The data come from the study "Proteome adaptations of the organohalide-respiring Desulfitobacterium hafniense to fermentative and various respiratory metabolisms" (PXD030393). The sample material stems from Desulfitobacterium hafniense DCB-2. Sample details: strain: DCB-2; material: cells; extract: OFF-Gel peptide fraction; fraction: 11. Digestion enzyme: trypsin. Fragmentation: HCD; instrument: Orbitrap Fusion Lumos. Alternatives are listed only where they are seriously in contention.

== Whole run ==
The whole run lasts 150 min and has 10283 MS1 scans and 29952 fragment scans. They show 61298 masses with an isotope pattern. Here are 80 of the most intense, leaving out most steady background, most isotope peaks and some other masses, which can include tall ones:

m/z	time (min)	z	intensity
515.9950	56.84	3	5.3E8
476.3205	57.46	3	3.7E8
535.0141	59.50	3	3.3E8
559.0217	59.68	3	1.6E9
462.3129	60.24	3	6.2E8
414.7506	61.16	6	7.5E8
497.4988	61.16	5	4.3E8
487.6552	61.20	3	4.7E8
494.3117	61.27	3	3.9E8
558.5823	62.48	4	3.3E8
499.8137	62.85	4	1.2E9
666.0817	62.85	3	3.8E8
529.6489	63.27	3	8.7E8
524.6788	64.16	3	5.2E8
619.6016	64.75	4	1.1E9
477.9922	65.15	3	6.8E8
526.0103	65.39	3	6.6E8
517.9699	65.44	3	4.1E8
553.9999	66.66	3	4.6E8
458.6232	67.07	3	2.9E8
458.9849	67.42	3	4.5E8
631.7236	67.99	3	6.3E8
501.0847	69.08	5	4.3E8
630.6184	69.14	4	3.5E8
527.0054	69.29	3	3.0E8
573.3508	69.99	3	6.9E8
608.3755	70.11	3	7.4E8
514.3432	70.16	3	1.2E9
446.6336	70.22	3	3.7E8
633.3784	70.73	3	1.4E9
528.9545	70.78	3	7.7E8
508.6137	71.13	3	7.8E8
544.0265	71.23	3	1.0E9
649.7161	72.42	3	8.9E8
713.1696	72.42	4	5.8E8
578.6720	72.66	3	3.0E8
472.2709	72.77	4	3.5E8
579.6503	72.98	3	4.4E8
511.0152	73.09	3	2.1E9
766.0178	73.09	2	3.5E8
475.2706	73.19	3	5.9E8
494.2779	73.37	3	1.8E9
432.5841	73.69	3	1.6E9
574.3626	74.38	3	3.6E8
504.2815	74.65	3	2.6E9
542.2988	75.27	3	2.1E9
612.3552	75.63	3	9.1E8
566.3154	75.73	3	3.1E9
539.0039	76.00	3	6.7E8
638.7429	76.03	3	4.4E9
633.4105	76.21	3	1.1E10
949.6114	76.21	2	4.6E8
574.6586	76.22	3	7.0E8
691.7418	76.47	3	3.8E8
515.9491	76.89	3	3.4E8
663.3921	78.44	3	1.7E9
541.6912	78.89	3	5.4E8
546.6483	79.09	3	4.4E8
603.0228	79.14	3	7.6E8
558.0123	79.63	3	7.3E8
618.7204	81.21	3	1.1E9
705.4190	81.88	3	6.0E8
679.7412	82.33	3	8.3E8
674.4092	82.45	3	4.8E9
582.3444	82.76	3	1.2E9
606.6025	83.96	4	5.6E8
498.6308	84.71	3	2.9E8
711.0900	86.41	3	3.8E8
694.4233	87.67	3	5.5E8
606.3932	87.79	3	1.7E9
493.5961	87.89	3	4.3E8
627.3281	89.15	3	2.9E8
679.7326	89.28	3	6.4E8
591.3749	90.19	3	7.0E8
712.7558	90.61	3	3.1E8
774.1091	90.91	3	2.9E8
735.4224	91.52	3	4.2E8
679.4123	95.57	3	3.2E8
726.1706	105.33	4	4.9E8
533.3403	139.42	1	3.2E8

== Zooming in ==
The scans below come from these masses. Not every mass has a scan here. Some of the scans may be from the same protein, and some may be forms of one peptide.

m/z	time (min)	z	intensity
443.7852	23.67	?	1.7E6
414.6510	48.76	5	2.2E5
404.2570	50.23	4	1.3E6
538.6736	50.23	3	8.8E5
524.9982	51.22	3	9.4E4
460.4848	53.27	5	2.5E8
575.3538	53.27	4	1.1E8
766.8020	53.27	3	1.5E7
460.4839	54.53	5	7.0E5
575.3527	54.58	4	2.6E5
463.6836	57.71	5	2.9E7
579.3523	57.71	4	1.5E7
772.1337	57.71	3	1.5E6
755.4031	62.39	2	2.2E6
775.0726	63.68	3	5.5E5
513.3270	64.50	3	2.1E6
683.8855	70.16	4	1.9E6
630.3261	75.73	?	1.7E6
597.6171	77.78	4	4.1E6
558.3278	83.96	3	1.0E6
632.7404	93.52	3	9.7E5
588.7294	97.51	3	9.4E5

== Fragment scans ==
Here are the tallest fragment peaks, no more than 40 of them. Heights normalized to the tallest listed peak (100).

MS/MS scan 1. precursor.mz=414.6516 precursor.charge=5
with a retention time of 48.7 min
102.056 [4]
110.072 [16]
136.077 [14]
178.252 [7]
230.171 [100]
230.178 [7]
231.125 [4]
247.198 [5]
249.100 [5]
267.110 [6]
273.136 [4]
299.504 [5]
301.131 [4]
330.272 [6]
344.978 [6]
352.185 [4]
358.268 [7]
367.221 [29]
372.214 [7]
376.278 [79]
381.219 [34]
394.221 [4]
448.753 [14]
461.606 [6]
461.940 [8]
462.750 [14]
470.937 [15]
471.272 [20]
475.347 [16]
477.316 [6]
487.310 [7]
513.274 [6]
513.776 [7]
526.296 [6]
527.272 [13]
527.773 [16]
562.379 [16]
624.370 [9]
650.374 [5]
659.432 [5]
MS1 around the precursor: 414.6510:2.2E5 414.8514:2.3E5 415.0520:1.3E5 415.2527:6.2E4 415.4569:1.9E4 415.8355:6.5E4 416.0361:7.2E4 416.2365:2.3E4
Peak identities:
ion	m/z
y1+	376.278
y2+	475.347
y3+	562.379
y4+	659.432
b1+	358.268
b3+	624.370
b4++	381.219
b5++	462.750
b6++	527.272
b7+++	470.937
b2-H2O+	477.316
b4-H2O++	372.214
a1+	330.272
int(HE-H2O)	249.100
int(HE)	267.110
int(HY-CO)	273.136
int(HY)	301.131
int(EK[+229.1629])	487.310
int(YEK[+229.1629])	650.374
imm. E	102.056
imm. H	110.072
imm. Y	136.077
intact tag	230.171
b7+++ isotope	471.272
b6++ isotope	527.773
Rank 1: [+229.1629]-KHEHYEK[+229.1629]PSVK[+229.1629]
Estimated probability: 0.80
Not ruled out: K[+229.1629]HEHYEK[+229.1629]PSVK[+229.1629] (prob. 0.15)
The site of the modification is ambiguous.
Source protein: Small ribosomal subunit protein bS21 (rpsU, B8FUM7)

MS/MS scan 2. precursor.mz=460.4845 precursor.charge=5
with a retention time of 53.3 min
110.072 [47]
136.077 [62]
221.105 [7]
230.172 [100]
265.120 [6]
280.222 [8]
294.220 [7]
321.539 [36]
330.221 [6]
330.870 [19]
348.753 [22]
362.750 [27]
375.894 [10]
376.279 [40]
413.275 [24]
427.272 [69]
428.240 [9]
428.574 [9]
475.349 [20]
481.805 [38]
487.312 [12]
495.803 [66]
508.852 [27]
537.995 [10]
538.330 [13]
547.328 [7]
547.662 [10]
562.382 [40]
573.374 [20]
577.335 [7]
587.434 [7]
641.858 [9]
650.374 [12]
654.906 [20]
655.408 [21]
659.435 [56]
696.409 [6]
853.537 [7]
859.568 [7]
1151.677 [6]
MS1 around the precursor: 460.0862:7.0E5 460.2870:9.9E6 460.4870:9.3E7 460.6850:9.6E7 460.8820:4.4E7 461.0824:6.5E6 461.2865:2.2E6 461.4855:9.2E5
Peak identities:
ion	m/z
y1+	376.279
y2+	475.349
y3+	562.382
y4+	659.435
y4++	330.221
y5++	508.852
y6++	573.374
y7++	654.906
b1+	587.434
b1++	294.220
b2++	362.750
b3+	853.537
b3++	427.272
b4++	495.803
b4+++	330.870
b5++	577.335
b6++	641.858
b6+++	428.240
b7+++	547.328
int(EK[+229.1629])	487.312
int(YEK[+229.1629])	650.374
imm. H	110.072
imm. Y	136.077
intact tag	230.172
b6+++ isotope	428.574
b7+++ isotope	547.662
y7++ isotope	655.408
Rank 1: [+229.1629]-K[+229.1629]HEHYEK[+229.1629]PSVK[+229.1629]
Estimated probability: 0.99
Source protein: Small ribosomal subunit protein bS21 (rpsU, B8FUM7)

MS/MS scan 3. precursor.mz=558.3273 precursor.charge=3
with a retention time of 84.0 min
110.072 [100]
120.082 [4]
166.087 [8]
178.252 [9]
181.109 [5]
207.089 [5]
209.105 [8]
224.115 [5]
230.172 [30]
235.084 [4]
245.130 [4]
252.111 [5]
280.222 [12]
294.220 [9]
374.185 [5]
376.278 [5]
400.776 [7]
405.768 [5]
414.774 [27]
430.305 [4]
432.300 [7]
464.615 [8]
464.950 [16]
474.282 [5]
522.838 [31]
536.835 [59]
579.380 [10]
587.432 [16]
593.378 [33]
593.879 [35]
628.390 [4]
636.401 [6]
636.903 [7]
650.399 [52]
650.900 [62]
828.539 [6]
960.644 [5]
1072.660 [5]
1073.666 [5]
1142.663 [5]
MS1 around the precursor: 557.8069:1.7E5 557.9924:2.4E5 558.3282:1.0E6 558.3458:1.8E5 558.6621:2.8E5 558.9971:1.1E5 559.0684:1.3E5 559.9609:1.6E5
Peak identities:
ion	m/z
y1+	166.087
y3+	374.185
b1+	587.432
b1++	294.220
b4+	828.539
b4++	414.774
b6+	1072.660
b6++	536.835
b7++	593.378
b8++	650.399
b4-H2O++	405.768
int(HA-CO)	181.109
int(HA)	209.105
int(NH-CO)	224.115
int(PF)	245.130
int(NH)	252.111
imm. H	110.072
imm. F	120.082
intact tag	230.172
b7++ isotope	593.879
b8++ isotope	650.900
b6+ isotope	1073.666
Rank 1: [+229.1629]-K[+229.1629]PGSPFLNHAF
Estimated probability: 0.95
Source protein: Peptidoglycan glycosyltransferase (Dhaf_3845, B8FS73)

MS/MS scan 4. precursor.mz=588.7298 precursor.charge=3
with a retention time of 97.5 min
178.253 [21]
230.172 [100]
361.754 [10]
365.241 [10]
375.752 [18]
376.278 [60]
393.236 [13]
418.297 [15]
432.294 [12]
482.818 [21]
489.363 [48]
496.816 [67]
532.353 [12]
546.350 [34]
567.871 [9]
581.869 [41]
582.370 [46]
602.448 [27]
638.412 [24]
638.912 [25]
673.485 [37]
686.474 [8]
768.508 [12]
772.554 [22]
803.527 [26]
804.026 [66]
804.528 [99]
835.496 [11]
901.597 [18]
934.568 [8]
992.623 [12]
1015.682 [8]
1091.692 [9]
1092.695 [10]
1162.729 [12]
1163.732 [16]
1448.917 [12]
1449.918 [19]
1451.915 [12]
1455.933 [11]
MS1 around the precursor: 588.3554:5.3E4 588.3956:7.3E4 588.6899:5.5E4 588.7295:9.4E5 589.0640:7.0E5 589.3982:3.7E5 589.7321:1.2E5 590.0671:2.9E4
Peak identities:
ion	m/z
y1+	376.278
y2+	489.363
y3+	602.448
y4+	673.485
y5+	772.554
y6+	901.597
y8++	686.474
b1+	393.236
b2++	375.752
b3++	432.294
b4+	992.623
b4++	496.816
b5+	1091.692
b5++	546.350
b6+	1162.729
b6++	581.869
b7++	638.412
a1+	365.241
intact tag	230.172
b6++ isotope	582.370
b7++ isotope	638.912
b5+ isotope	1092.695
b6+ isotope	1163.732
Rank 1: [+229.1629]-YK[+229.1629]IEVALLK[+229.1629]
Estimated probability: 0.99
Source protein: Putative RNA methylase (Dhaf_3242, B8G1K8)

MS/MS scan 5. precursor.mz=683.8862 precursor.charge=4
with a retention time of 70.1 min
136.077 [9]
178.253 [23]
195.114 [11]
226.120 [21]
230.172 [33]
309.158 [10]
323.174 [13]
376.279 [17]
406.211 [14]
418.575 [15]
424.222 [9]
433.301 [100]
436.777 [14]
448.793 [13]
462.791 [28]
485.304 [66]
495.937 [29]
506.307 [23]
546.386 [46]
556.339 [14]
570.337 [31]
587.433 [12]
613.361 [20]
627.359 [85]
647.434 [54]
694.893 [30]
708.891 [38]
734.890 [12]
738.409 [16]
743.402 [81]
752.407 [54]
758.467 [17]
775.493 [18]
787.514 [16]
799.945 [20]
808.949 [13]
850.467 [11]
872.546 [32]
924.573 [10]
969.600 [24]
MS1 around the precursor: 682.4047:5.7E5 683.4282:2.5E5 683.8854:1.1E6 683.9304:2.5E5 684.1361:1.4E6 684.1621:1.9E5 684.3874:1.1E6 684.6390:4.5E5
Peak identities:
ion	m/z
y1+	376.279
y2+	433.301
y3+	546.386
y4+	647.434
y5+	775.493
y6+	872.546
y6++	436.777
y7+	969.600
y7++	485.304
b1+	587.433
b3+	787.514
b4+	924.573
b4++	462.791
b5++	506.307
b6++	570.337
b7++	627.359
b7+++	418.575
b8++	708.891
b9++	752.407
b10++	808.949
y5-NH3+	758.467
b9-H2O++	743.402
b10-H2O++	799.945
int(PP)	195.114
int(PQ)	226.120
int(PPQ)	323.174
int(PPQT)	424.222
imm. Y	136.077
intact tag	230.172
Rank 1: [+229.1629]-K[+229.1629]AEHSQNYSLM[+15.9949]PPQTIGK[+229.1629]
Estimated probability: 0.99
Source protein: PEP-utilising protein mobile region (Dhaf_4241, B8FUH8)

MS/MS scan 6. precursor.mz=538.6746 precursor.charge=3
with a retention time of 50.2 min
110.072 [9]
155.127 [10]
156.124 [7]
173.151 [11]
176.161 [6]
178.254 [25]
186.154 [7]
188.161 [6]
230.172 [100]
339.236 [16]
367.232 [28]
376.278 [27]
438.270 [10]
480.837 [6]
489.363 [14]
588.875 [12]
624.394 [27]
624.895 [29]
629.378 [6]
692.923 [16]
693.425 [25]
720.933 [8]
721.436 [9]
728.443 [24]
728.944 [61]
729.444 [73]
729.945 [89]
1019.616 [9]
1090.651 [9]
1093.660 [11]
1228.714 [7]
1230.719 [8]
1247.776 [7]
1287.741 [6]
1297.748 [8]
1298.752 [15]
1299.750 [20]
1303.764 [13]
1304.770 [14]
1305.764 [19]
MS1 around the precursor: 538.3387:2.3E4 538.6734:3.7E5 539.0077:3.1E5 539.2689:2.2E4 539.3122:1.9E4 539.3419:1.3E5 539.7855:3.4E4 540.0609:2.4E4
Peak identities:
ion	m/z
y1+	376.278
y2+	489.363
y4++	480.837
y6++	588.875
y7+	1247.776
y7++	624.394
b1+	367.232
b2+	438.270
a1+	339.236
imm. H	110.072
intact tag	230.172
y7++ isotope	624.895
Rank 1: [+229.1629]-HASENK[+229.1629]LK[+229.1629]
Estimated probability: 0.99
Source protein: Glyceraldehyde-3-phosphate dehydrogenase (Dhaf_2781, B8FX86)

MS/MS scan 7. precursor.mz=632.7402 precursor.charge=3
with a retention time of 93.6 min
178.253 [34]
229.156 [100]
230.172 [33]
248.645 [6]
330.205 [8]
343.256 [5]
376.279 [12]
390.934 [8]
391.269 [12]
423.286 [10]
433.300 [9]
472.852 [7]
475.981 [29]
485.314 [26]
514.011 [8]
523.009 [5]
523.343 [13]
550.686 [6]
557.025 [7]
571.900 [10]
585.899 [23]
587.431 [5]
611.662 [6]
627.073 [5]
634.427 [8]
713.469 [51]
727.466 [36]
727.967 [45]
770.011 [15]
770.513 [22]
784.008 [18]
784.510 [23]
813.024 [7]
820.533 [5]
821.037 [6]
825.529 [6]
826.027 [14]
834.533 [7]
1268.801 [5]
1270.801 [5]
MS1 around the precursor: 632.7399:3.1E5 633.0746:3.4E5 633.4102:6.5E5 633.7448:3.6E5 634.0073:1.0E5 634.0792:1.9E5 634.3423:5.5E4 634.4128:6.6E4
Peak identities:
ion	m/z
y2+	229.156
y3+	330.205
b1+	587.431
b2++	472.852
b4++	585.899
b5++	634.427
b6++	727.466
b7++	784.008
b8++	834.533
b8-H2O++	825.529
b8-NH3++	826.027
intact tag	230.172
b6++ isotope	727.967
b7++ isotope	784.510
Rank 1: [+229.1629]-K[+229.1629]K[+229.1629]PEPWLTPL
Estimated probability: 0.99
Source protein: Peptidoglycan glycosyltransferase (Dhaf_3845, B8FS73)

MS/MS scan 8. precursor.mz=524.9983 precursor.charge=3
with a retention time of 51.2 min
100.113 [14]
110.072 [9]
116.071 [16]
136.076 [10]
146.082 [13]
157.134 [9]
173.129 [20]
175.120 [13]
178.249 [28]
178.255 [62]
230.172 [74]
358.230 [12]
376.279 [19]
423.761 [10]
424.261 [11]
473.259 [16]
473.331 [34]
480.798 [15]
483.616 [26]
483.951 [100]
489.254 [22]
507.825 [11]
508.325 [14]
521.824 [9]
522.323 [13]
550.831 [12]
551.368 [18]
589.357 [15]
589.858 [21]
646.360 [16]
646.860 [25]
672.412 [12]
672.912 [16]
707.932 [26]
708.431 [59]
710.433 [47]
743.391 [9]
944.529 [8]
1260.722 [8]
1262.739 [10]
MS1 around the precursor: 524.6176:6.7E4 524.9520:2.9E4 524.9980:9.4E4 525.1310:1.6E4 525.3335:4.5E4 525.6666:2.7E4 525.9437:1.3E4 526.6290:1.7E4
Peak identities:
ion	m/z
y1+	376.279
y2+	473.331
b1+	358.230
b2+	473.259
b5+	743.391
b6++	550.831
intact tag	230.172
Rank 1: [+229.1629]-QDAAQK[+229.1629]PK[+229.1629]
Estimated probability: 0.85
Source protein: Uncharacterized protein (Dhaf_0629, B8FV49)

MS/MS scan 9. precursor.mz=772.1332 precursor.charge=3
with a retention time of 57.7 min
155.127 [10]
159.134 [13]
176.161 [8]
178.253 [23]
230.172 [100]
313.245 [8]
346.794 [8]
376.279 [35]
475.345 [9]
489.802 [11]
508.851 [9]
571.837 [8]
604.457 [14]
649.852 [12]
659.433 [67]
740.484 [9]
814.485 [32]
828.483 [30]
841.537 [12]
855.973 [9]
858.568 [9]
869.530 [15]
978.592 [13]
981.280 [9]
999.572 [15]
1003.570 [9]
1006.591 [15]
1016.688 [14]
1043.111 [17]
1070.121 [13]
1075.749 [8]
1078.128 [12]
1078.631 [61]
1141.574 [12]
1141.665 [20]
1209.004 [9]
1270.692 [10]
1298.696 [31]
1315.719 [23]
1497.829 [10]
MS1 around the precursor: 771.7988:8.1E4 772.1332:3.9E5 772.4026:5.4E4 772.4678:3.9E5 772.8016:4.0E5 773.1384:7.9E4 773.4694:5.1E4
Relative to scan 2, this peptide measures about 15.99 Da heavier. Recurring here: scan 2's y1+, y2+, y4+ and y5++. Shifted by that mass, divided by the ion's charge: that scan's b3+ to 869.530, b6++ to 649.852.
Peak identities:
ion	m/z
y1+	376.279
y2+	475.345
y4+	659.433
y5+	1016.688
y5++	508.851
b2+	740.484
b3+	869.530
b4+	1006.591
b6+	1298.696
b6++	649.852
b7++	828.483
y10-NH3++	855.973
a3+	841.537
a4+	978.592
intact tag	230.172
Rank 1: [+229.1629]-K[+229.1629]H[+15.9949]EHYEK[+229.1629]PSVK[+229.1629]
Estimated probability: 0.90
Source protein: Small ribosomal subunit protein bS21 (rpsU, B8FUM7)

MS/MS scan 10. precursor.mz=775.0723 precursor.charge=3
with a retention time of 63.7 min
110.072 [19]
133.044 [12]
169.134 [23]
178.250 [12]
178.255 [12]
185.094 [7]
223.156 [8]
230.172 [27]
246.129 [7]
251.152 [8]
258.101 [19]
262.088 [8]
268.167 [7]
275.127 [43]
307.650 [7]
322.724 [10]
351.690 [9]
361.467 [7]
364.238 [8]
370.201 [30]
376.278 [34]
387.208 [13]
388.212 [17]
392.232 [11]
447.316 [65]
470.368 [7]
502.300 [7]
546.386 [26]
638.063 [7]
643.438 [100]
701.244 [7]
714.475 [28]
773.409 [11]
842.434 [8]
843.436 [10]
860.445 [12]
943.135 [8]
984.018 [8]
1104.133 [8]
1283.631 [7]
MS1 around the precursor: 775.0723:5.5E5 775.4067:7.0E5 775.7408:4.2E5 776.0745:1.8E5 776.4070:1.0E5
Peak identities:
ion	m/z
y1+	376.278
y2+	447.316
y3+	546.386
y4+	643.438
y5+	714.475
b2+	275.127
b3+	388.212
b4++	251.152
b6++	351.690
b7+	773.409
b7++	387.208
b8+	860.445
b3-H2O+	370.201
b8-H2O+	842.434
int(C[+57.0215]T)	262.088
int(APV)	268.167
int(HII)	364.238
imm. H	110.072
imm. C(cam)	133.044
intact tag	230.172
Rank 1: HHIISNASC[+57.0215]TTNC[+57.0215]LAPVAK[+229.1629]
Estimated probability: 0.99
Source protein: Glyceraldehyde-3-phosphate dehydrogenase (Dhaf_2781, B8FX86)

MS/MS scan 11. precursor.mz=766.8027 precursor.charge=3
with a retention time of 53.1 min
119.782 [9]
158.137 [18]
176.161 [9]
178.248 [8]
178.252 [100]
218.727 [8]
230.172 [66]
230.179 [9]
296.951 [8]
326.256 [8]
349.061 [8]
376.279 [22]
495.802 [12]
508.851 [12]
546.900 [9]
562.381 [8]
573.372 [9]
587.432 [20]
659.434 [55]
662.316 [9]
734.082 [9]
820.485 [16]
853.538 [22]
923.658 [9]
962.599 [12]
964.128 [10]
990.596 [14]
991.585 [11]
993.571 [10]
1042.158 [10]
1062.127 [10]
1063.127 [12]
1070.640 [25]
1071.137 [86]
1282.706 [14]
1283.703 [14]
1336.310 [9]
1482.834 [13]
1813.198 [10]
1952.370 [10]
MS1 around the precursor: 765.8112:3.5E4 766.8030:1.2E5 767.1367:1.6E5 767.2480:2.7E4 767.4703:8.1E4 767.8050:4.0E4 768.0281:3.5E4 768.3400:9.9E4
The same neutral mass as scan 2, at another charge and at about the same time. The peaks in common include scan 2's b1+, b3+, b4++, y1+, y3+, y4+, y5++ and y6++.
Peak identities:
ion	m/z
y1+	376.279
y3+	562.381
y4+	659.434
y5++	508.851
y6++	573.372
b1+	587.432
b3+	853.538
b4+	990.596
b4++	495.802
b6+	1282.706
b7++	820.485
a4+	962.599
intact tag	230.172
b6+ isotope	1283.703
Rank 1: [+229.1629]-K[+229.1629]HEHYEK[+229.1629]PSVK[+229.1629]
Estimated probability: 0.99
Source protein: Small ribosomal subunit protein bS21 (rpsU, B8FUM7)

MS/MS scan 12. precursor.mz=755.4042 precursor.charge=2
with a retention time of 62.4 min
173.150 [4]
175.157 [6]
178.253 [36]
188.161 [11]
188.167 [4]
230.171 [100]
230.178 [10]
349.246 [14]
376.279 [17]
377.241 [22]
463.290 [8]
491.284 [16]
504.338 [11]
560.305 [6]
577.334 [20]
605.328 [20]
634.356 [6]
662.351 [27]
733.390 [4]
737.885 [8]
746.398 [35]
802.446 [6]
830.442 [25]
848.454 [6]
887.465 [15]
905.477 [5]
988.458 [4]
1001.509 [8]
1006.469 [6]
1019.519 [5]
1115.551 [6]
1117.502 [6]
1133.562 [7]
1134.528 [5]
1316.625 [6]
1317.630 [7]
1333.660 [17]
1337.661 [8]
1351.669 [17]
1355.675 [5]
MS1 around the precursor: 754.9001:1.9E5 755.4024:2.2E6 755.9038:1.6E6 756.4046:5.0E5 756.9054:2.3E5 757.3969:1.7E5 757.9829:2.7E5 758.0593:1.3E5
Peak identities:
ion	m/z
y1+	376.279
y2+	504.338
y5+	848.454
y6+	905.477
y7+	1019.519
y8+	1133.562
b1+	377.241
b2+	491.284
b3+	605.328
b4+	662.351
b7+	1006.469
b8+	1134.528
b7-H2O+	988.458
b8-NH3+	1117.502
a1+	349.246
a2+	463.290
a3+	577.334
a4+	634.356
prec-H2O++	746.398
intact tag	230.171
Rank 1: [+229.1629]-FNNGP[+15.9949]AC[+57.0215]QK[+229.1629]
Estimated probability: 0.70
Source protein: Glyceraldehyde-3-phosphate dehydrogenase (Dhaf_2781, B8FX86), if the peptide is right

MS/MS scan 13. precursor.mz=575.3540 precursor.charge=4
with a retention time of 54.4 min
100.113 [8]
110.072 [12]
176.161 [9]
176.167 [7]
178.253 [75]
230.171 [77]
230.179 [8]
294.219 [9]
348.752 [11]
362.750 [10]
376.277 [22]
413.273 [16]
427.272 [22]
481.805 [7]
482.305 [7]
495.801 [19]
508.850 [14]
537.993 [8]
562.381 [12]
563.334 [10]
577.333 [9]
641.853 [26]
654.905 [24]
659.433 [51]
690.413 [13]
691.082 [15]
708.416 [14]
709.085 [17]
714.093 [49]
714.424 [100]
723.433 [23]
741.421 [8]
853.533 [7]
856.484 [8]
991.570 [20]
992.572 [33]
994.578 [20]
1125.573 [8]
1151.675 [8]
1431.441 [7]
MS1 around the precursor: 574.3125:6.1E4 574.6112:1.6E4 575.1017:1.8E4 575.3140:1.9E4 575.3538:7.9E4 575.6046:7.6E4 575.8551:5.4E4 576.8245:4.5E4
Same neutral mass as scan 11, at another charge. The peaks in common include that scan's b3+, b4++, y1+, y3+, y4+ and y5++.
Peak identities:
ion	m/z
y1+	376.277
y3+	562.381
y4+	659.433
y5++	508.850
y7++	654.905
y8++	723.433
y10++	856.484
b1++	294.219
b2++	362.750
b3+	853.533
b3++	427.272
b4++	495.801
b5++	577.333
b6++	641.853
y8-H2O++	714.424
imm. H	110.072
intact tag	230.171
Rank 1: [+229.1629]-K[+229.1629]HEHYEK[+229.1629]PSVK[+229.1629]
Estimated probability: 0.99
Source protein: Small ribosomal subunit protein bS21 (rpsU, B8FUM7)

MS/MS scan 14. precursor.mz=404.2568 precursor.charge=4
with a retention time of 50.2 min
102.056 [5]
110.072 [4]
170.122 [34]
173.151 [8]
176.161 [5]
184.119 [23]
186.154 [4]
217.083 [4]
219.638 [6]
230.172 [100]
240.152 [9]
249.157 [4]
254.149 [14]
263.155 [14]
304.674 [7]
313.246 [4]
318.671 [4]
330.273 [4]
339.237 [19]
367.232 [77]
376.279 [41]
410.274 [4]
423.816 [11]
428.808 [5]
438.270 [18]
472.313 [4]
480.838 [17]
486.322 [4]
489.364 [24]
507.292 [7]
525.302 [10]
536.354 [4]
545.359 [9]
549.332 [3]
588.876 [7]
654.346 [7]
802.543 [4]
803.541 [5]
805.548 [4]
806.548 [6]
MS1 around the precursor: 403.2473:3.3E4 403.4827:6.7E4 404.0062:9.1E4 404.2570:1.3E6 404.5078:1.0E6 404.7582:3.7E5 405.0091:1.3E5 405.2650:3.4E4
The same neutral mass as scan 6, at another charge and at about the same time. Shared peaks include scan 6's b1+, b2+, y1+, y2+, y4++ and y6++.
Peak identities:
ion	m/z
y1+	376.279
y2+	489.364
y3++	423.816
y4++	480.838
y5++	545.359
y6++	588.876
b1+	367.232
b1++	184.119
b2+	438.270
b2++	219.638
b3+	525.302
b3++	263.155
b4+	654.346
y5-H2O++	536.354
b3-H2O+	507.292
b3-H2O++	254.149
b4-H2O++	318.671
a1+	339.237
a2+	410.274
int(SE)	217.083
int(NK[+229.1629])	472.313
imm. E	102.056
imm. H	110.072
intact tag	230.172
Rank 1: [+229.1629]-HASENK[+229.1629]LK[+229.1629]
Estimated probability: 0.99
Source protein: Glyceraldehyde-3-phosphate dehydrogenase (Dhaf_2781, B8FX86)

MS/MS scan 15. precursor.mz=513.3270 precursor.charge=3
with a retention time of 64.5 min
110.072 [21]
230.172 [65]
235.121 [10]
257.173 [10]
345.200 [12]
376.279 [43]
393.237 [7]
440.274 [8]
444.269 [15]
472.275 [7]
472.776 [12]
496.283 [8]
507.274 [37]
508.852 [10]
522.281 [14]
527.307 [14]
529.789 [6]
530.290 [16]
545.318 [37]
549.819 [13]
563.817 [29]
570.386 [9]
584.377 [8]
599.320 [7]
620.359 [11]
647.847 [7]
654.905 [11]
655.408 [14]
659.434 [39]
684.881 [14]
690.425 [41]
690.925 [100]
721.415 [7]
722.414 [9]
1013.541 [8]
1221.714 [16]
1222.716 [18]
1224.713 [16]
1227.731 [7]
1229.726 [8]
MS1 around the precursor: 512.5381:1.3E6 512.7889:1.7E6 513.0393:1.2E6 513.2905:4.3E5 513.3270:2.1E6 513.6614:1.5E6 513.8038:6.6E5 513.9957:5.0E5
Compared with scan 2, the neutral mass is about 760.43 Da lighter. Shared peaks include scan 2's y1+, y4+ and y5++.
Peak identities:
ion	m/z
y1+	376.279
y4+	659.434
y5++	508.852
b1+	393.237
b2+	522.281
b3++	440.274
intact tag	230.172
Rank 1: [+229.1629]-YEK[+229.1629]PSVK[+229.1629]
Estimated probability: 0.95
Source protein: Small ribosomal subunit protein bS21 (rpsU, B8FUM7)

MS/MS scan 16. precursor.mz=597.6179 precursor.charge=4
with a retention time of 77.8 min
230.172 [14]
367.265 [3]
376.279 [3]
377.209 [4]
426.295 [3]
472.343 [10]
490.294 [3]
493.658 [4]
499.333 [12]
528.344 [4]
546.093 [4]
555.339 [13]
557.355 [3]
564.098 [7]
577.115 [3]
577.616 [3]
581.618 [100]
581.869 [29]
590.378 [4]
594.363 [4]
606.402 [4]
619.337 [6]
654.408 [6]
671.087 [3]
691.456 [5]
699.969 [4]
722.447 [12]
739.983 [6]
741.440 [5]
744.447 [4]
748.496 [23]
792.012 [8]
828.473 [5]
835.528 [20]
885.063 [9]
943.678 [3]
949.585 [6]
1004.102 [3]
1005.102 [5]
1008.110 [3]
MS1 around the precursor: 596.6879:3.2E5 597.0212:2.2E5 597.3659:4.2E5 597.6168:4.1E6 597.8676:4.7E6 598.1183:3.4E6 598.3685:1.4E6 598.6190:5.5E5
Peak identities: none
Rank 1: unassigned

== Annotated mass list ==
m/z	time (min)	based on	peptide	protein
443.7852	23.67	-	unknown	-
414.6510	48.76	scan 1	[+229.1629]-KHEHYEK[+229.1629]PSVK[+229.1629] (site uncertain)	rpsU
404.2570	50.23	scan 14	[+229.1629]-HASENK[+229.1629]LK[+229.1629]	Glyceraldehyde-3-phosphate dehydrogenase (B8FX86)
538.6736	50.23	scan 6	[+229.1629]-HASENK[+229.1629]LK[+229.1629]	Glyceraldehyde-3-phosphate dehydrogenase (B8FX86)
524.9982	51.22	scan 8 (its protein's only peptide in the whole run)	[+229.1629]-QDAAQK[+229.1629]PK[+229.1629]	Uncharacterized protein (B8FV49) (rests on one peptide)
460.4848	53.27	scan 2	[+229.1629]-K[+229.1629]HEHYEK[+229.1629]PSVK[+229.1629]	rpsU
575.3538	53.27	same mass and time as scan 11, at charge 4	[+229.1629]-K[+229.1629]HEHYEK[+229.1629]PSVK[+229.1629]	rpsU
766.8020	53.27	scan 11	[+229.1629]-K[+229.1629]HEHYEK[+229.1629]PSVK[+229.1629]	rpsU
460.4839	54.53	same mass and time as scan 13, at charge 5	[+229.1629]-K[+229.1629]HEHYEK[+229.1629]PSVK[+229.1629]	rpsU
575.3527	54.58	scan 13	[+229.1629]-K[+229.1629]HEHYEK[+229.1629]PSVK[+229.1629]	rpsU
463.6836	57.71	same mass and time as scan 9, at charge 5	[+229.1629]-K[+229.1629]H[+15.9949]EHYEK[+229.1629]PSVK[+229.1629]	rpsU
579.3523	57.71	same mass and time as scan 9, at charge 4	[+229.1629]-K[+229.1629]H[+15.9949]EHYEK[+229.1629]PSVK[+229.1629]	rpsU
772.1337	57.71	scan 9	[+229.1629]-K[+229.1629]H[+15.9949]EHYEK[+229.1629]PSVK[+229.1629]	rpsU
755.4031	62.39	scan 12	[+229.1629]-FNNGP[+15.9949]AC[+57.0215]QK[+229.1629] (uncertain)	Glyceraldehyde-3-phosphate dehydrogenase (B8FX86), if the peptide is right
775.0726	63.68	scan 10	HHIISNASC[+57.0215]TTNC[+57.0215]LAPVAK[+229.1629]	Glyceraldehyde-3-phosphate dehydrogenase (B8FX86)
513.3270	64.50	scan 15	[+229.1629]-YEK[+229.1629]PSVK[+229.1629]	rpsU
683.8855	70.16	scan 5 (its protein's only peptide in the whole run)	[+229.1629]-K[+229.1629]AEHSQNYSLM[+15.9949]PPQTIGK[+229.1629]	PEP-utilising protein mobile region (B8FUH8) (rests on one peptide)
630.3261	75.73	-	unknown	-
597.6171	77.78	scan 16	unknown	-
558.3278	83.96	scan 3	[+229.1629]-K[+229.1629]PGSPFLNHAF	Peptidoglycan glycosyltransferase (B8FS73)
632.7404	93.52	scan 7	[+229.1629]-K[+229.1629]K[+229.1629]PEPWLTPL	Peptidoglycan glycosyltransferase (B8FS73)
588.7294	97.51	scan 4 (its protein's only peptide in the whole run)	[+229.1629]-YK[+229.1629]IEVALLK[+229.1629]	Putative RNA methylase (B8G1K8) (rests on one peptide)

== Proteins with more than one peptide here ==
- Scans 1, 2, 9, 11, 13 and 15: 2 peptides of Small ribosomal subunit protein bS21 (rpsU, B8FUM7). These scans cover residues 34-44 of its 58 residues.
- Scans 3 and 7: 2 peptides of Peptidoglycan glycosyltransferase (Dhaf_3845, B8FS73). These scans cover residues 189-199 and 366-375 of its 472 residues.
- Scans 6, 10 and 14: 2 peptides of Glyceraldehyde-3-phosphate dehydrogenase (Dhaf_2781, B8FX86). These scans cover residues 144-162 and 263-270 of its 334 residues. Scan 12 may belong here too.